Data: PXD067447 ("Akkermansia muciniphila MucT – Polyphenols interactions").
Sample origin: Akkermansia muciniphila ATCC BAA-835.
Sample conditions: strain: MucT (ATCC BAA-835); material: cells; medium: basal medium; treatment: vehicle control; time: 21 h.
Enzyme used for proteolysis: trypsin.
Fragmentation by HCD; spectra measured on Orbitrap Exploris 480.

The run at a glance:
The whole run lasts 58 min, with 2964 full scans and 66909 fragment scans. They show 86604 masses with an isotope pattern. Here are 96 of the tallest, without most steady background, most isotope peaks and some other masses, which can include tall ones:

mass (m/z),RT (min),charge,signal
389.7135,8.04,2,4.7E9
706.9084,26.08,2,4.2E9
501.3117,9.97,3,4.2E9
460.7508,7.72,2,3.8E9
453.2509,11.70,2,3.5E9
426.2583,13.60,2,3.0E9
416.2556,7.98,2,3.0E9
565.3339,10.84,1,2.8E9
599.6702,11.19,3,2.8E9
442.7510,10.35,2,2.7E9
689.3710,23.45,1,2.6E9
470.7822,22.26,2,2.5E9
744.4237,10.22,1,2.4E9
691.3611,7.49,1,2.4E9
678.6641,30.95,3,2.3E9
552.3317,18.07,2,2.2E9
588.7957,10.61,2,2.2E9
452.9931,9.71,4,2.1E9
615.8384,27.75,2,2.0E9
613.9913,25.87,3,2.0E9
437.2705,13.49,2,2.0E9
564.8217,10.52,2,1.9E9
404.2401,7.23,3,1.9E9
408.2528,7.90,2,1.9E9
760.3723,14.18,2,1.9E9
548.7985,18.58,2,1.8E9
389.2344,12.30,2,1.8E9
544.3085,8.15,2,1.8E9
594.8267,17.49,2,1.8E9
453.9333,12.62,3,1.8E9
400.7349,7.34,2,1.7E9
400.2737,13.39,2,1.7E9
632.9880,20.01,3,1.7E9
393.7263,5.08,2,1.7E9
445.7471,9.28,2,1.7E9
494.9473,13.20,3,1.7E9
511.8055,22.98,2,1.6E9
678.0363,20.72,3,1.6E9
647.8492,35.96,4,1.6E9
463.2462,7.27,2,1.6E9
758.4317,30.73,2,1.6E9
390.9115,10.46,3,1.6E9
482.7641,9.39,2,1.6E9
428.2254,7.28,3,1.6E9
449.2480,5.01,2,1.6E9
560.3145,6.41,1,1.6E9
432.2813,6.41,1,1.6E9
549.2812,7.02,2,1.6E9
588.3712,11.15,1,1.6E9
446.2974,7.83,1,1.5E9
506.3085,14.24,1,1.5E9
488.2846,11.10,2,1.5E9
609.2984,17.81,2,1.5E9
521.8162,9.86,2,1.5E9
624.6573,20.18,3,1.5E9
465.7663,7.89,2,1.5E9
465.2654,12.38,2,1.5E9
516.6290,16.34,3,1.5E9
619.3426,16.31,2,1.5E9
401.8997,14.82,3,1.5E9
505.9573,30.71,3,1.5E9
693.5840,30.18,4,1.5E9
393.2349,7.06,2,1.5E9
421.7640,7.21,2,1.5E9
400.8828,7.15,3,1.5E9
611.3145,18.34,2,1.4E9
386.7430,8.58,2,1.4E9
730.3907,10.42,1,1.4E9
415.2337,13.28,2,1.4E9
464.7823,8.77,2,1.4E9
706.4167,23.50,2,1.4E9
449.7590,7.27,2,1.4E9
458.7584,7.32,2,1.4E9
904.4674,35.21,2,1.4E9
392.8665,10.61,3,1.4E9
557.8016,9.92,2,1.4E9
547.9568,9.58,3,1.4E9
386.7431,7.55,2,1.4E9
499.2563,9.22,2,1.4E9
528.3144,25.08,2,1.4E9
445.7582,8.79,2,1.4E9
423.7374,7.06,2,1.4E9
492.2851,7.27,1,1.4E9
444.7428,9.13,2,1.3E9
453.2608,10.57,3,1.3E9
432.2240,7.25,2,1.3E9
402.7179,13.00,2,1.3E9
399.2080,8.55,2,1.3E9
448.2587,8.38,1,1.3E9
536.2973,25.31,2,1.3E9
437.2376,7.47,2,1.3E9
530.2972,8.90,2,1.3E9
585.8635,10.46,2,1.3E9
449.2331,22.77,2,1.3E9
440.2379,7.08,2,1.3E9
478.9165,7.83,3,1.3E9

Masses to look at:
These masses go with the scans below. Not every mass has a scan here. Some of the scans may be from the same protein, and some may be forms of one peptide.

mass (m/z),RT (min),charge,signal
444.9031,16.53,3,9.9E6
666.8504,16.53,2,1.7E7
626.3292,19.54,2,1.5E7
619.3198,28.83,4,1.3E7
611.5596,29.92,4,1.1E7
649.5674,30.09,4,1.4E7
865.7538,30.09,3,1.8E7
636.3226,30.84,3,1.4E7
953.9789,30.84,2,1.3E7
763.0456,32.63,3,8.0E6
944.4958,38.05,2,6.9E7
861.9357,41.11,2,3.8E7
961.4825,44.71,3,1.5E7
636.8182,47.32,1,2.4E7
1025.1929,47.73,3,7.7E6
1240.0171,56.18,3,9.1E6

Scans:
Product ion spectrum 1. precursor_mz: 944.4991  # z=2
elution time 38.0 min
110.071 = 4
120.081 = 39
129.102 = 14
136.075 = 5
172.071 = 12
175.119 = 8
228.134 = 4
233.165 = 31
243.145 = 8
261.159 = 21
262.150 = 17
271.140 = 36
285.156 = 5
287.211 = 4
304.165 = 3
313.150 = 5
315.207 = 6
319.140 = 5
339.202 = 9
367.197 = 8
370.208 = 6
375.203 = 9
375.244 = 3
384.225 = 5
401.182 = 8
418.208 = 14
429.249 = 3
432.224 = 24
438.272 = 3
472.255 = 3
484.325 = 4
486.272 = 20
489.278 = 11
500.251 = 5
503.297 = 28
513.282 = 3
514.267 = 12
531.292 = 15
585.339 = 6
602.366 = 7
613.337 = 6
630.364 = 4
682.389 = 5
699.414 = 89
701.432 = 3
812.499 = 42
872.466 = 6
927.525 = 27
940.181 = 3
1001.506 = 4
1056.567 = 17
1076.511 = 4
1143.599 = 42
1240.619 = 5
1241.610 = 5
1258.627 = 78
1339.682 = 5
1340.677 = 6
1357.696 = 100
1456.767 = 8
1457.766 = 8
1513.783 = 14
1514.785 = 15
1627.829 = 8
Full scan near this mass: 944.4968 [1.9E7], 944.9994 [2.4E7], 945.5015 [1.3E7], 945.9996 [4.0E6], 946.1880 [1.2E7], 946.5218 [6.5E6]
ID: FLNGVVDSEDLPLNISR
Probability correct: 99%
Ions assigned: 120.081 is imm. F, 172.071 is internal-NG, 175.119 is y(1), 228.134 is internal-LN, 233.165 is a(2), 261.159 is b(2), 262.150 is y(2), 271.140 is internal-NGV, 285.156 is internal-LNG, 370.208 is internal-NGVV, 375.203 is b(3), 384.225 is internal-LNGV, 432.224 is b(4), 438.272 is internal-LPLN, 472.255 is y(4)-17, 489.278 is y(4), 503.297 is a(5), 513.282 is b(5)-18, 514.267 is b(5)-17, 531.292 is b(5), 585.339 is y(5)-17, 602.366 is y(5), 613.337 is b(6)-17, 630.364 is b(6), 682.389 is y(6)-17, 699.414 is y(6), 812.499 is y(7), 927.525 is y(8), 1056.567 is y(9), 1143.599 is y(10), 1240.619 is y(11)-18, 1241.610 is y(11)-17, 1258.627 is y(11), 1339.682 is y(12)-18, 1340.677 is y(12)-17, 1357.696 is y(12), 1456.767 is y(13), 1457.766 is y(13) isotope, 1627.829 is y(15)

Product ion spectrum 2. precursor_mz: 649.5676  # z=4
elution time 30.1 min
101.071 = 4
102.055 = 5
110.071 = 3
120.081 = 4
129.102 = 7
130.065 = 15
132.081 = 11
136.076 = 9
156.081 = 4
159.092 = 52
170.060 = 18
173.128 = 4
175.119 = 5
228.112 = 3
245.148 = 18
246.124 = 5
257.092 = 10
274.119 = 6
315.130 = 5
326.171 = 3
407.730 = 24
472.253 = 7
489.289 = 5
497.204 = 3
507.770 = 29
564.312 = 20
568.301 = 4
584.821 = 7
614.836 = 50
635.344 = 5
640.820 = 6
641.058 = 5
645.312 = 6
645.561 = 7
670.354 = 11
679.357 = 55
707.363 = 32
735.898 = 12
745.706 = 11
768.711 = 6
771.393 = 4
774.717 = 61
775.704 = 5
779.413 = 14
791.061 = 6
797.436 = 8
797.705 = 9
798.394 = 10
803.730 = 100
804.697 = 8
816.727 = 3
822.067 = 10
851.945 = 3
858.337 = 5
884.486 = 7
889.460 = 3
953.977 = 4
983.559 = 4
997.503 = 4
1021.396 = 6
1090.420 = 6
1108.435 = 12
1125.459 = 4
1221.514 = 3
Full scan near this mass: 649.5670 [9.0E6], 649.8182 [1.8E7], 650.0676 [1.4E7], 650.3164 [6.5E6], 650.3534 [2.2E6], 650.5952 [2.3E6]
ID: WSSDGREGYSIETLAEPLDRGTR
Probability correct: 99%
Ions assigned: 102.055 is imm. E, 136.076 is imm. Y, 159.092 is imm. W, 175.119 is y(1), 245.148 is y(4)^2, 246.124 is a(2), 274.119 is b(2), 326.171 is internal-PLD, 407.730 is y(7)^2, 472.253 is y(8)^2, 489.289 is y(4), 507.770 is y(9)^2, 564.312 is y(10)^2, 614.836 is y(11)^2, 645.312 is precursor-17^4, 645.561 is precursor-17^4 isotope, 670.354 is y(12)-18^2, 679.357 is y(12)^2, 707.363 is y(19)^3, 735.898 is y(13)^2, 745.706 is y(20)^3, 774.717 is y(21)^3, 779.413 is y(14)^2, 803.730 is y(22)^3, 851.945 is y(15)-18^2, 858.337 is b(8)-17, 889.460 is y(16)^2, 953.977 is y(17)^2, 997.503 is y(9)-17, 1021.396 is b(9)-17, 1108.435 is b(10)-17, 1125.459 is b(10), 1221.514 is b(11)-17

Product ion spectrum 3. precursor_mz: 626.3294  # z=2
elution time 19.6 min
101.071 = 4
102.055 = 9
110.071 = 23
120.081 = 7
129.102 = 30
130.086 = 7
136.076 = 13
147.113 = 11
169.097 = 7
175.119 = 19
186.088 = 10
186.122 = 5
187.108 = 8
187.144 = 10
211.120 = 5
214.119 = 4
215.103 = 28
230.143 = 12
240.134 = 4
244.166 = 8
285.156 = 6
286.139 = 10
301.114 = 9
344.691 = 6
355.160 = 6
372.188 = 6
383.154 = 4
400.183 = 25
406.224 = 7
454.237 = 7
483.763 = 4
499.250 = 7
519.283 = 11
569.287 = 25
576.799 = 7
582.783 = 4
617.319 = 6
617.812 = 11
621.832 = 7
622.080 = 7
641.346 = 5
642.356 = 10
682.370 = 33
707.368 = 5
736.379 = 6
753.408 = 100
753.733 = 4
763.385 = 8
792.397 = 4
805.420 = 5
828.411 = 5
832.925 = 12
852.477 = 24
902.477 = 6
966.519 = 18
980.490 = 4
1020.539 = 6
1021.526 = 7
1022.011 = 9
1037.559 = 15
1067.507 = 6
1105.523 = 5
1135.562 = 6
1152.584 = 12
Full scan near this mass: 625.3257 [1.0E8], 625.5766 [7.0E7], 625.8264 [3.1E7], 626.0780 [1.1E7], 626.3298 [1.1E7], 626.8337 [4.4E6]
ID: VDANVALYCKR
Probability correct: 99%
Ions assigned: 136.076 is imm. Y, 175.119 is y(1), 186.088 is internal-AN, 186.122 is internal-NV-28, 187.108 is a(2), 214.119 is internal-NV, 215.103 is b(2), 285.156 is internal-ANV, 286.139 is b(3), 301.114 is internal-DAN, 372.188 is a(4), 383.154 is b(4)-17, 400.183 is b(4), 406.224 is y(3), 483.763 is y(8)^2, 499.250 is b(5), 519.283 is y(9)^2, 569.287 is y(4), 576.799 is y(10)^2, 617.319 is precursor-18^2, 617.812 is precursor-17^2, 682.370 is y(5), 736.379 is y(6)-17, 753.408 is y(6), 852.477 is y(7), 966.519 is y(8), 1020.539 is y(9)-17, 1037.559 is y(9), 1135.562 is y(10)-17, 1152.584 is y(10)

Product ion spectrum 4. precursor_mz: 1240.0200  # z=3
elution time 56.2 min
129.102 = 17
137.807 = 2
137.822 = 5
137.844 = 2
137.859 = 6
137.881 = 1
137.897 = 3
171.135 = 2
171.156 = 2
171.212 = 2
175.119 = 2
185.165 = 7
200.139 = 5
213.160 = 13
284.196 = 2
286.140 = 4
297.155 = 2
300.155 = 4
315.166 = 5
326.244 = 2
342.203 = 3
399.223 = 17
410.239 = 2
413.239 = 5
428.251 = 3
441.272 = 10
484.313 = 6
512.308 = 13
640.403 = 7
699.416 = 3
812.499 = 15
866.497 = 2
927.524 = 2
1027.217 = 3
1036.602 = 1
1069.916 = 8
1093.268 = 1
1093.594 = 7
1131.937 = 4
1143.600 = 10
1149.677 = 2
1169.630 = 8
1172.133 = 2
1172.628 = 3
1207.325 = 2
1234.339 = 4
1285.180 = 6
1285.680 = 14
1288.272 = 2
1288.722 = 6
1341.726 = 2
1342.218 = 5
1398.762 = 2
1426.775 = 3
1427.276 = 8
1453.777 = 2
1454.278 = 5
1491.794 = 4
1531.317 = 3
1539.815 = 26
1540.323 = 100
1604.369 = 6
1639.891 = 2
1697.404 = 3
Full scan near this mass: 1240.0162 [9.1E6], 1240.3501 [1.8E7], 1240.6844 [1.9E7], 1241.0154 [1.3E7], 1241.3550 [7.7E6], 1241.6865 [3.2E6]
Compared with scan 1, the neutral mass is about 1830.05 Da heavier. Recurring here: that scan's y(1), y(6), y(7), y(8) and y(10).
ID: VLIDAKPEGLLPEWLRFLNGVVDSEDLPLNISR
Probability correct: 90%
Ions assigned: 175.119 is y(1), 185.165 is a(2), 213.160 is b(2), 284.196 is internal-GLL, 300.155 is internal-IDA, 315.166 is internal-DAK, 326.244 is b(3), 342.203 is internal-LID, 413.239 is internal-LIDA, 428.251 is internal-IDAK, 441.272 is b(4), 484.313 is a(5), 512.308 is b(5), 640.403 is b(6), 699.416 is y(6), 812.499 is y(7), 866.497 is b(8), 927.524 is y(8), 1036.602 is b(10), 1143.600 is y(10), 1149.677 is b(11), 1172.133 is y(20)^2, 1172.628 is y(20)^2 isotope, 1234.339 is precursor-17^3, 1285.180 is y(22)^2, 1285.680 is y(22)^2 isotope, 1341.726 is y(23)^2, 1342.218 is y(23)^2 isotope, 1426.775 is y(25)^2, 1427.276 is y(25)^2 isotope, 1453.777 is b(26)^2, 1531.317 is y(27)-17^2, 1539.815 is y(27)^2

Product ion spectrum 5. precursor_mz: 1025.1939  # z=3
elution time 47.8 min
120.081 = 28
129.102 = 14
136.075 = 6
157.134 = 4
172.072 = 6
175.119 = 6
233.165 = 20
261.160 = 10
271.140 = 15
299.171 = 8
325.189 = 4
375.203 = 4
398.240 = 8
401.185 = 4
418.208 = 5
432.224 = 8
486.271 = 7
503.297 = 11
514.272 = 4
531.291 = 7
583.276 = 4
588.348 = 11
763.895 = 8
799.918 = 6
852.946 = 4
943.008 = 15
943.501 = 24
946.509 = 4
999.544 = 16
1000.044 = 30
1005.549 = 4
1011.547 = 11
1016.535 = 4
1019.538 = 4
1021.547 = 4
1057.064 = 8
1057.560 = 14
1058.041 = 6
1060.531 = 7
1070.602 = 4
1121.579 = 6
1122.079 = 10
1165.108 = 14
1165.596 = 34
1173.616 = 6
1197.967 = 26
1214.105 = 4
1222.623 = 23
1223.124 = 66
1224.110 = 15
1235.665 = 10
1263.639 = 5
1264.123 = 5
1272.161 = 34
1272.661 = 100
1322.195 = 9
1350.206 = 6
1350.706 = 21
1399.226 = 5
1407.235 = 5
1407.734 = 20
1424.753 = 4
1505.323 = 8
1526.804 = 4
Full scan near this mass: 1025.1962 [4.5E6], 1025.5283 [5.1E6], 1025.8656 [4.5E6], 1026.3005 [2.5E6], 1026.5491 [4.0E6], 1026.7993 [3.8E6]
Against scan 1, the neutral mass is about 1185.58 Da heavier. Recurring here: scan 1's b(2), b(3), b(4), b(5) and y(1).
ID: FLNGVVDSEDLPLNISREMLQDNSLVR
Probability correct: 99%
Ions assigned: 120.081 is imm. F, 175.119 is y(1), 233.165 is a(2), 261.160 is b(2), 271.140 is internal-NGV, 325.189 is internal-PLN, 375.203 is b(3), 432.224 is b(4), 486.271 is internal-ISRE, 503.297 is a(5), 514.272 is b(5)-17, 531.291 is b(5), 588.348 is y(5), 943.008 is y(16)^2, 943.501 is y(16)^2 isotope, 999.544 is y(17)^2, 1000.044 is y(17)^2 isotope, 1057.064 is y(18)^2, 1057.560 is y(9)-18, 1121.579 is y(19)^2, 1122.079 is b(20)^2, 1165.108 is y(20)^2, 1214.105 is y(21)-17^2, 1222.623 is y(21)^2, 1223.124 is y(21)^2 isotope, 1263.639 is y(22)-17^2, 1272.161 is y(22)^2, 1350.206 is y(24)^2, 1407.235 is y(25)^2

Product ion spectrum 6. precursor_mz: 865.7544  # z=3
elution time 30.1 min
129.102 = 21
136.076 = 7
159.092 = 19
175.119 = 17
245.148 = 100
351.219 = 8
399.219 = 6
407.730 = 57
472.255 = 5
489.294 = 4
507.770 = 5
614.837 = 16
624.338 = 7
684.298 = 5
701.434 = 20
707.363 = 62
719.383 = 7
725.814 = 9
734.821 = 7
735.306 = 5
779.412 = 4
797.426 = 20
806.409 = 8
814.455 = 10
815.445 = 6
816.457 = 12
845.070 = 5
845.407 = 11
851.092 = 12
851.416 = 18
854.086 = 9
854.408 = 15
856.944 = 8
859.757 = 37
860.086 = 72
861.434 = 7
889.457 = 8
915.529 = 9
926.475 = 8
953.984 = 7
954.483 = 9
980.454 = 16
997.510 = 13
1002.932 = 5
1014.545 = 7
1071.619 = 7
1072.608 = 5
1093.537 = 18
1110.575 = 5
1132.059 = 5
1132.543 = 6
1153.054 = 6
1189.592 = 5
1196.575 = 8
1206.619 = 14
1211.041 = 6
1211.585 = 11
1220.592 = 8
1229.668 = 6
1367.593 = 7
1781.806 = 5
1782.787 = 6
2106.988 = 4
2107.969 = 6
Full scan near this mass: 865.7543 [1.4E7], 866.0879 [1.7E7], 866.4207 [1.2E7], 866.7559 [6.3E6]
The same neutral mass as scan 2, in a different charge state and at about the same time. The peaks in common include that scan's y(4)^2, y(7)^2, y(8)^2, y(9)^2, y(11)^2, y(14)^2, y(16)^2 and y(17)^2.
ID: WSSDGREGYSIETLAEPLDRGTR
Probability correct: 90%
Ions assigned: 136.076 is imm. Y, 159.092 is imm. W, 175.119 is y(1), 245.148 is y(4)^2, 399.219 is y(7)-17^2, 407.730 is y(7)^2, 472.255 is y(8)^2, 489.294 is y(4), 507.770 is y(9)^2, 614.837 is y(11)^2, 684.298 is b(12)^2, 725.814 is b(13)-18^2, 734.821 is b(13)^2, 779.412 is y(14)^2, 797.426 is y(7)-17, 814.455 is y(7), 859.757 is precursor-18^3, 860.086 is precursor-17^3, 889.457 is y(16)^2, 926.475 is y(8)-17, 953.984 is y(17)^2, 954.483 is y(17)^2 isotope, 997.510 is y(9)-17, 1014.545 is y(9), 1110.575 is y(10)-17, 1153.054 is y(21)-17^2, 1196.575 is y(22)-17^2, 1367.593 is b(12), 1781.806 is b(16), 2106.988 is b(19)

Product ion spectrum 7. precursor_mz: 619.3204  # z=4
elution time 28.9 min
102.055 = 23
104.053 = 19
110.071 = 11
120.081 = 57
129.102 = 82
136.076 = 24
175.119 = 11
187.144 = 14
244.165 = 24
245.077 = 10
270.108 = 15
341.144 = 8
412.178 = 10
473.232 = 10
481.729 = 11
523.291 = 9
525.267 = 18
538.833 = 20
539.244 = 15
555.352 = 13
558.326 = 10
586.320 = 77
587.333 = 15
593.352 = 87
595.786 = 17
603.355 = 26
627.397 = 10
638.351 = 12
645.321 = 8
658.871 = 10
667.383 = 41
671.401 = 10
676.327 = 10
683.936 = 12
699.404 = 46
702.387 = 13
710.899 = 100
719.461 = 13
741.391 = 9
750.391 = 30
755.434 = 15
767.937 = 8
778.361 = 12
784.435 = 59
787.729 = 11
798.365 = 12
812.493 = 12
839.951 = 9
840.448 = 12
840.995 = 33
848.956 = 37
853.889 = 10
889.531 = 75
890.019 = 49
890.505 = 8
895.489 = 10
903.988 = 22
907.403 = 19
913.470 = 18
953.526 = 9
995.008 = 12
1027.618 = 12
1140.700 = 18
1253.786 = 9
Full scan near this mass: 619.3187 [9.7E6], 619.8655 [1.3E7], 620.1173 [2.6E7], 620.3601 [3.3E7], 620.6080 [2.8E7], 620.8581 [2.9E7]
ID: LKDEYEEFSQEYRVKELLR
Probability correct: 99%
Ions assigned: 102.055 is imm. E, 120.081 is imm. F, 136.076 is imm. Y, 175.119 is y(1), 523.291 is y(12)^3, 538.833 is y(8)^2, 603.355 is y(9)^2, 658.871 is y(10)-17^2, 667.383 is y(10)^2, 702.387 is y(11)-17^2, 710.899 is y(11)^2, 778.361 is b(6), 784.435 is y(12)^2, 787.729 is y(18)^3, 839.951 is y(13)-18^2, 840.448 is y(13)-17^2, 848.956 is y(13)^2, 907.403 is b(7), 913.470 is y(14)^2, 995.008 is y(15)^2
Likely interfering peptide: KEGTGILPGDAALIIDTKKPTLPK, charge 4, m/z 619.87; its peaks: 244.165 is y(2), 473.232 is b(5), 555.352 is y(5), 586.320 is b(6), 699.404 is b(7), 1027.618 is y(9), 1140.700 is y(10), 1253.786 is y(11)

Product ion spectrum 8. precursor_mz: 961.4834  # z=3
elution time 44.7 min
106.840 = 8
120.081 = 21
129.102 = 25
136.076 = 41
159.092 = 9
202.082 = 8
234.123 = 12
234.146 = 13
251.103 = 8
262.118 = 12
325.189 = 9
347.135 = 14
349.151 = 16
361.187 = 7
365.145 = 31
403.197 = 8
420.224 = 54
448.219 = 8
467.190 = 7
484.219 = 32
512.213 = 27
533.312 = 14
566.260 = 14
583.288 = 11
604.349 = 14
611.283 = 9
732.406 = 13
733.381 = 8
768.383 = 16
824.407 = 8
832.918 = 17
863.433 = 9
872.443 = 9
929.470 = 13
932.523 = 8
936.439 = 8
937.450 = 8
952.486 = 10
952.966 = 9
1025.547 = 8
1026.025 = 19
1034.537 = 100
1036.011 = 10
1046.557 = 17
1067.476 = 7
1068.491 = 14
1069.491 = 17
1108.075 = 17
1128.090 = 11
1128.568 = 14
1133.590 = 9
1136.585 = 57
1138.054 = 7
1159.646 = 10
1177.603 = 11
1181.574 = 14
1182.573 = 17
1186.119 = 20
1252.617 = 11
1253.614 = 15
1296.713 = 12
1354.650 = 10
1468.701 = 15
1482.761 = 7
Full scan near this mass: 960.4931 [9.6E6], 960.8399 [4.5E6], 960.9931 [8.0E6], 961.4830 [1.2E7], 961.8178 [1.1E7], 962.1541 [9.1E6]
ID: YSNFVGFPLNFNGEHINTVQAIWSK
Probability correct: 50%
Lower-ranked matches: YSNFVGFPINFNGEHINTVQAIWSK [50%]
The I/L forms fit the peaks equally well.
Ions assigned for the leading candidate: 120.081 is imm. F, 129.102 is y(1)-18, 136.076 is imm. Y, 159.092 is imm. W, 202.082 is internal-SN, 234.123 is internal-NF-28, 234.146 is y(2), 251.103 is b(2), 262.118 is internal-NF, 325.189 is internal-PLN, 347.135 is b(3)-18, 349.151 is internal-SNF, 361.187 is internal-NFV, 365.145 is b(3), 403.197 is y(3)-17, 420.224 is y(3), 448.219 is internal-SNFV, 484.219 is a(4), 512.213 is b(4), 533.312 is y(4), 583.288 is a(5), 604.349 is y(5), 611.283 is b(5), 732.406 is y(6), 733.381 is y(13)-17^2, 863.433 is y(15)-18^2, 872.443 is y(15)^2, 929.470 is y(16)^2, 932.523 is y(8), 1025.547 is y(18)-18^2, 1026.025 is y(18)-17^2, 1034.537 is y(18)^2, 1046.557 is y(9), 1108.075 is y(19)^2, 1136.585 is y(20)^2, 1159.646 is y(10), 1177.603 is y(21)-17^2, 1186.119 is y(21)^2, 1296.713 is y(11), 1482.761 is y(13)

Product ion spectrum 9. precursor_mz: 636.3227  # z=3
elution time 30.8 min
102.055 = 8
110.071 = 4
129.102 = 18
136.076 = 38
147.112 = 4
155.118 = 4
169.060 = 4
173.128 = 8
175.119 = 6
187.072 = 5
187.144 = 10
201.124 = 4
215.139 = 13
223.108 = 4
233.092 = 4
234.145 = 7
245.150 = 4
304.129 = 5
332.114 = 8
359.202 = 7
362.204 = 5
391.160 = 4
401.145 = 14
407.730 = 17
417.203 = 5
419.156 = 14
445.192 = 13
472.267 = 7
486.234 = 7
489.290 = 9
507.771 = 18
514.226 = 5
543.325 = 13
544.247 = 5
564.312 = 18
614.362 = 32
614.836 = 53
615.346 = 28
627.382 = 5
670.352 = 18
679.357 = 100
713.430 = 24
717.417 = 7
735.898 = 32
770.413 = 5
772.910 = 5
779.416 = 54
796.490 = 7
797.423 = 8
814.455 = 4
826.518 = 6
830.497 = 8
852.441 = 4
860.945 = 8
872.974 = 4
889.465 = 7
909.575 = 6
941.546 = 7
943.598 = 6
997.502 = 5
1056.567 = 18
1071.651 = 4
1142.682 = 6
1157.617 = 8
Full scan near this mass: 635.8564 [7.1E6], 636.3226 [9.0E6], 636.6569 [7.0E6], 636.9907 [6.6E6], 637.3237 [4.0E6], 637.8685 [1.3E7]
Relative to scan 2, the neutral mass is about 688.30 Da lighter. The peaks in common include that scan's y(7)^2, y(9)^2, y(10)^2, y(11)^2, y(12)^2, y(13)^2, y(14)^2 and y(16)^2.
ID: EGYSIETLAEPLDRGTR
Probability correct: 99%
Ions assigned: 102.055 is a(1), 136.076 is imm. Y, 169.060 is b(2)-18, 173.128 is internal-SI-28, 175.119 is y(1), 187.072 is b(2), 187.144 is internal-TL-28, 201.124 is internal-SI, 215.139 is internal-TL, 245.150 is y(4)^2, 359.202 is y(6)^2, 407.730 is y(7)^2, 419.156 is b(4)-18, 472.267 is y(4)-17, 489.290 is y(4), 507.771 is y(9)^2, 564.312 is y(10)^2, 614.836 is y(11)^2, 670.352 is y(12)-18^2, 679.357 is y(12)^2, 735.898 is y(13)^2, 770.413 is y(14)-18^2, 779.416 is y(14)^2, 797.423 is y(7)-17, 814.455 is y(7), 852.441 is y(15)-17^2, 860.945 is y(15)^2, 889.465 is y(16)^2, 997.502 is y(9)-17

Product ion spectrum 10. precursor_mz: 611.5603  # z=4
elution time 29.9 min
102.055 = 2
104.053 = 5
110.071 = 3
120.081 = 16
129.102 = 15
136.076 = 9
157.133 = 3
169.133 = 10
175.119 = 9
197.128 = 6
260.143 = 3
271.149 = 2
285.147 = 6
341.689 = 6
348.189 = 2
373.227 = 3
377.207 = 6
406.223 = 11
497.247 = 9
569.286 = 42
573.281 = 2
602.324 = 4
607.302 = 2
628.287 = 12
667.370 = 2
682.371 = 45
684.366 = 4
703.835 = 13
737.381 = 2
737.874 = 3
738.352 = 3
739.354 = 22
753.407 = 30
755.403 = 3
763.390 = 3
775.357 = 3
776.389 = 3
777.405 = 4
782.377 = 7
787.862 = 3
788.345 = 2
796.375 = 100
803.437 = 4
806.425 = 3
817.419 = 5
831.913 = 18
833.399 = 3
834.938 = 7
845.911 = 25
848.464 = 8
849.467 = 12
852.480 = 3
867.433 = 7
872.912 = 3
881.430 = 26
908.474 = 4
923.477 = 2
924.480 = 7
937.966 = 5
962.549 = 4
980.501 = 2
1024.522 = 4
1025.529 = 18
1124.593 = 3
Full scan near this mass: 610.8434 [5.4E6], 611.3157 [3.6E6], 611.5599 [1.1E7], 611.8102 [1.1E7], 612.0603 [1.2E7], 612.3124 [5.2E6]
Against scan 3, the neutral mass is about 1191.57 Da heavier. The peaks in common include scan 3's y(1), y(3), y(4), y(5), y(6) and y(7).
ID: RNPEMFGFGRVDANVALYCKR
Probability correct: 99%
Ions assigned: 102.055 is imm. E, 104.053 is imm. M, 120.081 is imm. F, 136.076 is imm. Y, 175.119 is y(1), 271.149 is b(2), 285.147 is y(4)^2, 341.689 is y(5)^2, 377.207 is y(6)^2, 406.223 is y(3), 497.247 is b(4), 569.286 is y(4), 607.302 is precursor-17^4, 628.287 is b(5), 682.371 is y(5), 703.835 is b(12)^2, 739.354 is b(13)^2, 753.407 is y(6), 775.357 is b(6), 787.862 is b(14)-17^2, 796.375 is b(14)^2, 806.425 is y(14)^2, 834.938 is y(15)^2, 845.911 is b(15)^2, 852.480 is y(7), 872.912 is b(16)-17^2, 881.430 is b(16)^2, 908.474 is y(16)^2, 937.966 is b(17)^2

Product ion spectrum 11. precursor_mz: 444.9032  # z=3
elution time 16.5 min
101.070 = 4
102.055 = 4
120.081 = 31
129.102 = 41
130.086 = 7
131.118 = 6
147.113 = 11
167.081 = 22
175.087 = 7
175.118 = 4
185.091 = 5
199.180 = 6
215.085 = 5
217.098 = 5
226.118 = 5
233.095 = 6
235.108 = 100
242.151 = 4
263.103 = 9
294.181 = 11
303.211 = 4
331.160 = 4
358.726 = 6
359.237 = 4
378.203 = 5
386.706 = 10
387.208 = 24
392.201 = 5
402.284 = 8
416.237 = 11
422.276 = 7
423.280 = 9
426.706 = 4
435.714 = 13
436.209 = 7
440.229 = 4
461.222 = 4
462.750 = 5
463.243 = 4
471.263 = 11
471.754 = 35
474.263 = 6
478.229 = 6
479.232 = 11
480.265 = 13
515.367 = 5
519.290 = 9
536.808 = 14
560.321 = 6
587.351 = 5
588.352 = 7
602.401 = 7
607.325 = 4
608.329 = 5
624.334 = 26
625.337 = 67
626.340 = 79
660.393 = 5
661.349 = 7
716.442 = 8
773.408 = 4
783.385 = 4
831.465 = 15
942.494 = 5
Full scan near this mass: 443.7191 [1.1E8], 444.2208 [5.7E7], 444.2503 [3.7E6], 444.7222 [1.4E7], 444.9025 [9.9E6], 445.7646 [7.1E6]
ID: EMLQDNSLVRK
Probability correct: 99%
Ions assigned: 101.070 is imm. Q, 102.055 is a(1), 129.102 is y(1)-18, 130.086 is y(1)-17, 147.113 is y(1), 233.095 is a(2), 303.211 is y(2), 358.726 is y(6)^2, 402.284 is y(3), 416.237 is y(7)^2, 471.263 is y(8)-18^2, 471.754 is y(8)-17^2, 480.265 is y(8)^2, 515.367 is y(4), 536.808 is y(9)^2, 602.401 is y(5), 716.442 is y(6), 831.465 is y(7), 942.494 is y(8)-17

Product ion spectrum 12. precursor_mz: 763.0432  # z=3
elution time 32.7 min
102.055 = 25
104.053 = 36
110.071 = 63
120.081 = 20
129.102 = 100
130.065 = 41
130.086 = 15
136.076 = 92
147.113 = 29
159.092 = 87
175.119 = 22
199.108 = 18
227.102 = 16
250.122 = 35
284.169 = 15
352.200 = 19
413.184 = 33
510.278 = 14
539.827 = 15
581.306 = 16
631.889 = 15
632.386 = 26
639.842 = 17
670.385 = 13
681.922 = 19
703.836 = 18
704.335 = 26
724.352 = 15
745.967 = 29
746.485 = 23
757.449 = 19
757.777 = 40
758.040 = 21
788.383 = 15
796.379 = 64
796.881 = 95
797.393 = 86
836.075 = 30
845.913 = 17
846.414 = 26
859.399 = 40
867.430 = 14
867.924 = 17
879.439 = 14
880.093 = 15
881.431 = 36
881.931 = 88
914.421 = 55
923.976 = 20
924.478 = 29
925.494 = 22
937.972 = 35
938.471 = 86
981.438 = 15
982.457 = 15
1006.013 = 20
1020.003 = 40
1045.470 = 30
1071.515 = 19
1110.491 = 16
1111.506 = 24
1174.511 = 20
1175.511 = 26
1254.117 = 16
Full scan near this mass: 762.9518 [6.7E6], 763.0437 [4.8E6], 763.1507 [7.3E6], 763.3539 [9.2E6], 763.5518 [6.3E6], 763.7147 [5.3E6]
Compared with scan 10, the neutral mass is about 156.10 Da lighter. The peaks in common include that scan's b(12)^2, b(14)^2, b(15)^2, b(16)^2 and b(17)^2. Shifted by that mass: scan 10's y(3) to 250.122 (y(2) here), y(4) to 413.184 (y(3) here).
ID: RNPEMFGFGRVDANVALYCK
Probability correct: 90%
Ions assigned: 102.055 is imm. E, 104.053 is imm. M, 120.081 is imm. F, 129.102 is y(1)-18, 130.086 is y(1)-17, 136.076 is imm. Y, 147.113 is y(1), 250.122 is y(2), 413.184 is y(3), 703.836 is b(12)^2, 704.335 is b(12)^2 isotope, 796.379 is b(14)^2, 796.881 is b(14)^2 isotope, 845.913 is b(15)^2, 846.414 is b(15)^2 isotope, 881.431 is b(16)^2, 937.972 is b(17)^2
Likely interfering peptide: TLHTQYDWEMPEWVRMDPQQKEAWYNYHK, charge 5, m/z 762.75; its peaks: 352.200 is b(3), 581.306 is b(5), 859.399 is b(7), 1045.470 is b(8), 1174.511 is b(9)

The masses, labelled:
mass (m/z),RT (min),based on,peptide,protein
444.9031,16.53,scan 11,EMLQDNSLVRK,htpG
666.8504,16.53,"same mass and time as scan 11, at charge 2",EMLQDNSLVRK,htpG
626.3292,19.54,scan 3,VDANVALYCKR,htpG
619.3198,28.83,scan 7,LKDEYEEFSQEYRVKELLR,htpG
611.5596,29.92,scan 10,RNPEMFGFGRVDANVALYCKR,htpG
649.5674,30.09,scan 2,WSSDGREGYSIETLAEPLDRGTR,htpG
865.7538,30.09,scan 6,WSSDGREGYSIETLAEPLDRGTR,htpG
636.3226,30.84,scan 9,EGYSIETLAEPLDRGTR,htpG
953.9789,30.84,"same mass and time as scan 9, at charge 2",EGYSIETLAEPLDRGTR,htpG
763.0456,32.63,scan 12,RNPEMFGFGRVDANVALYCK,htpG
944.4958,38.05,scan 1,FLNGVVDSEDLPLNISR,htpG
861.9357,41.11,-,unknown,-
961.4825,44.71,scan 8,YSNFVGFPLNFNGEHINTVQAIWSK (I or L uncertain),htpG
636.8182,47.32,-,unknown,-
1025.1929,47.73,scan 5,FLNGVVDSEDLPLNISREMLQDNSLVR,htpG
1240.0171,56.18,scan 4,VLIDAKPEGLLPEWLRFLNGVVDSEDLPLNISR,htpG

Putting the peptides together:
- Scans 1, 2, 3, 4, 5, 6, 7, 8, 9, 10, 11 and 12: 11 peptides of Chaperone protein HtpG (htpG, B2UP42). These scans cover residues 152-174, 179-197, 199-223 and 270-334 of its 613 residues.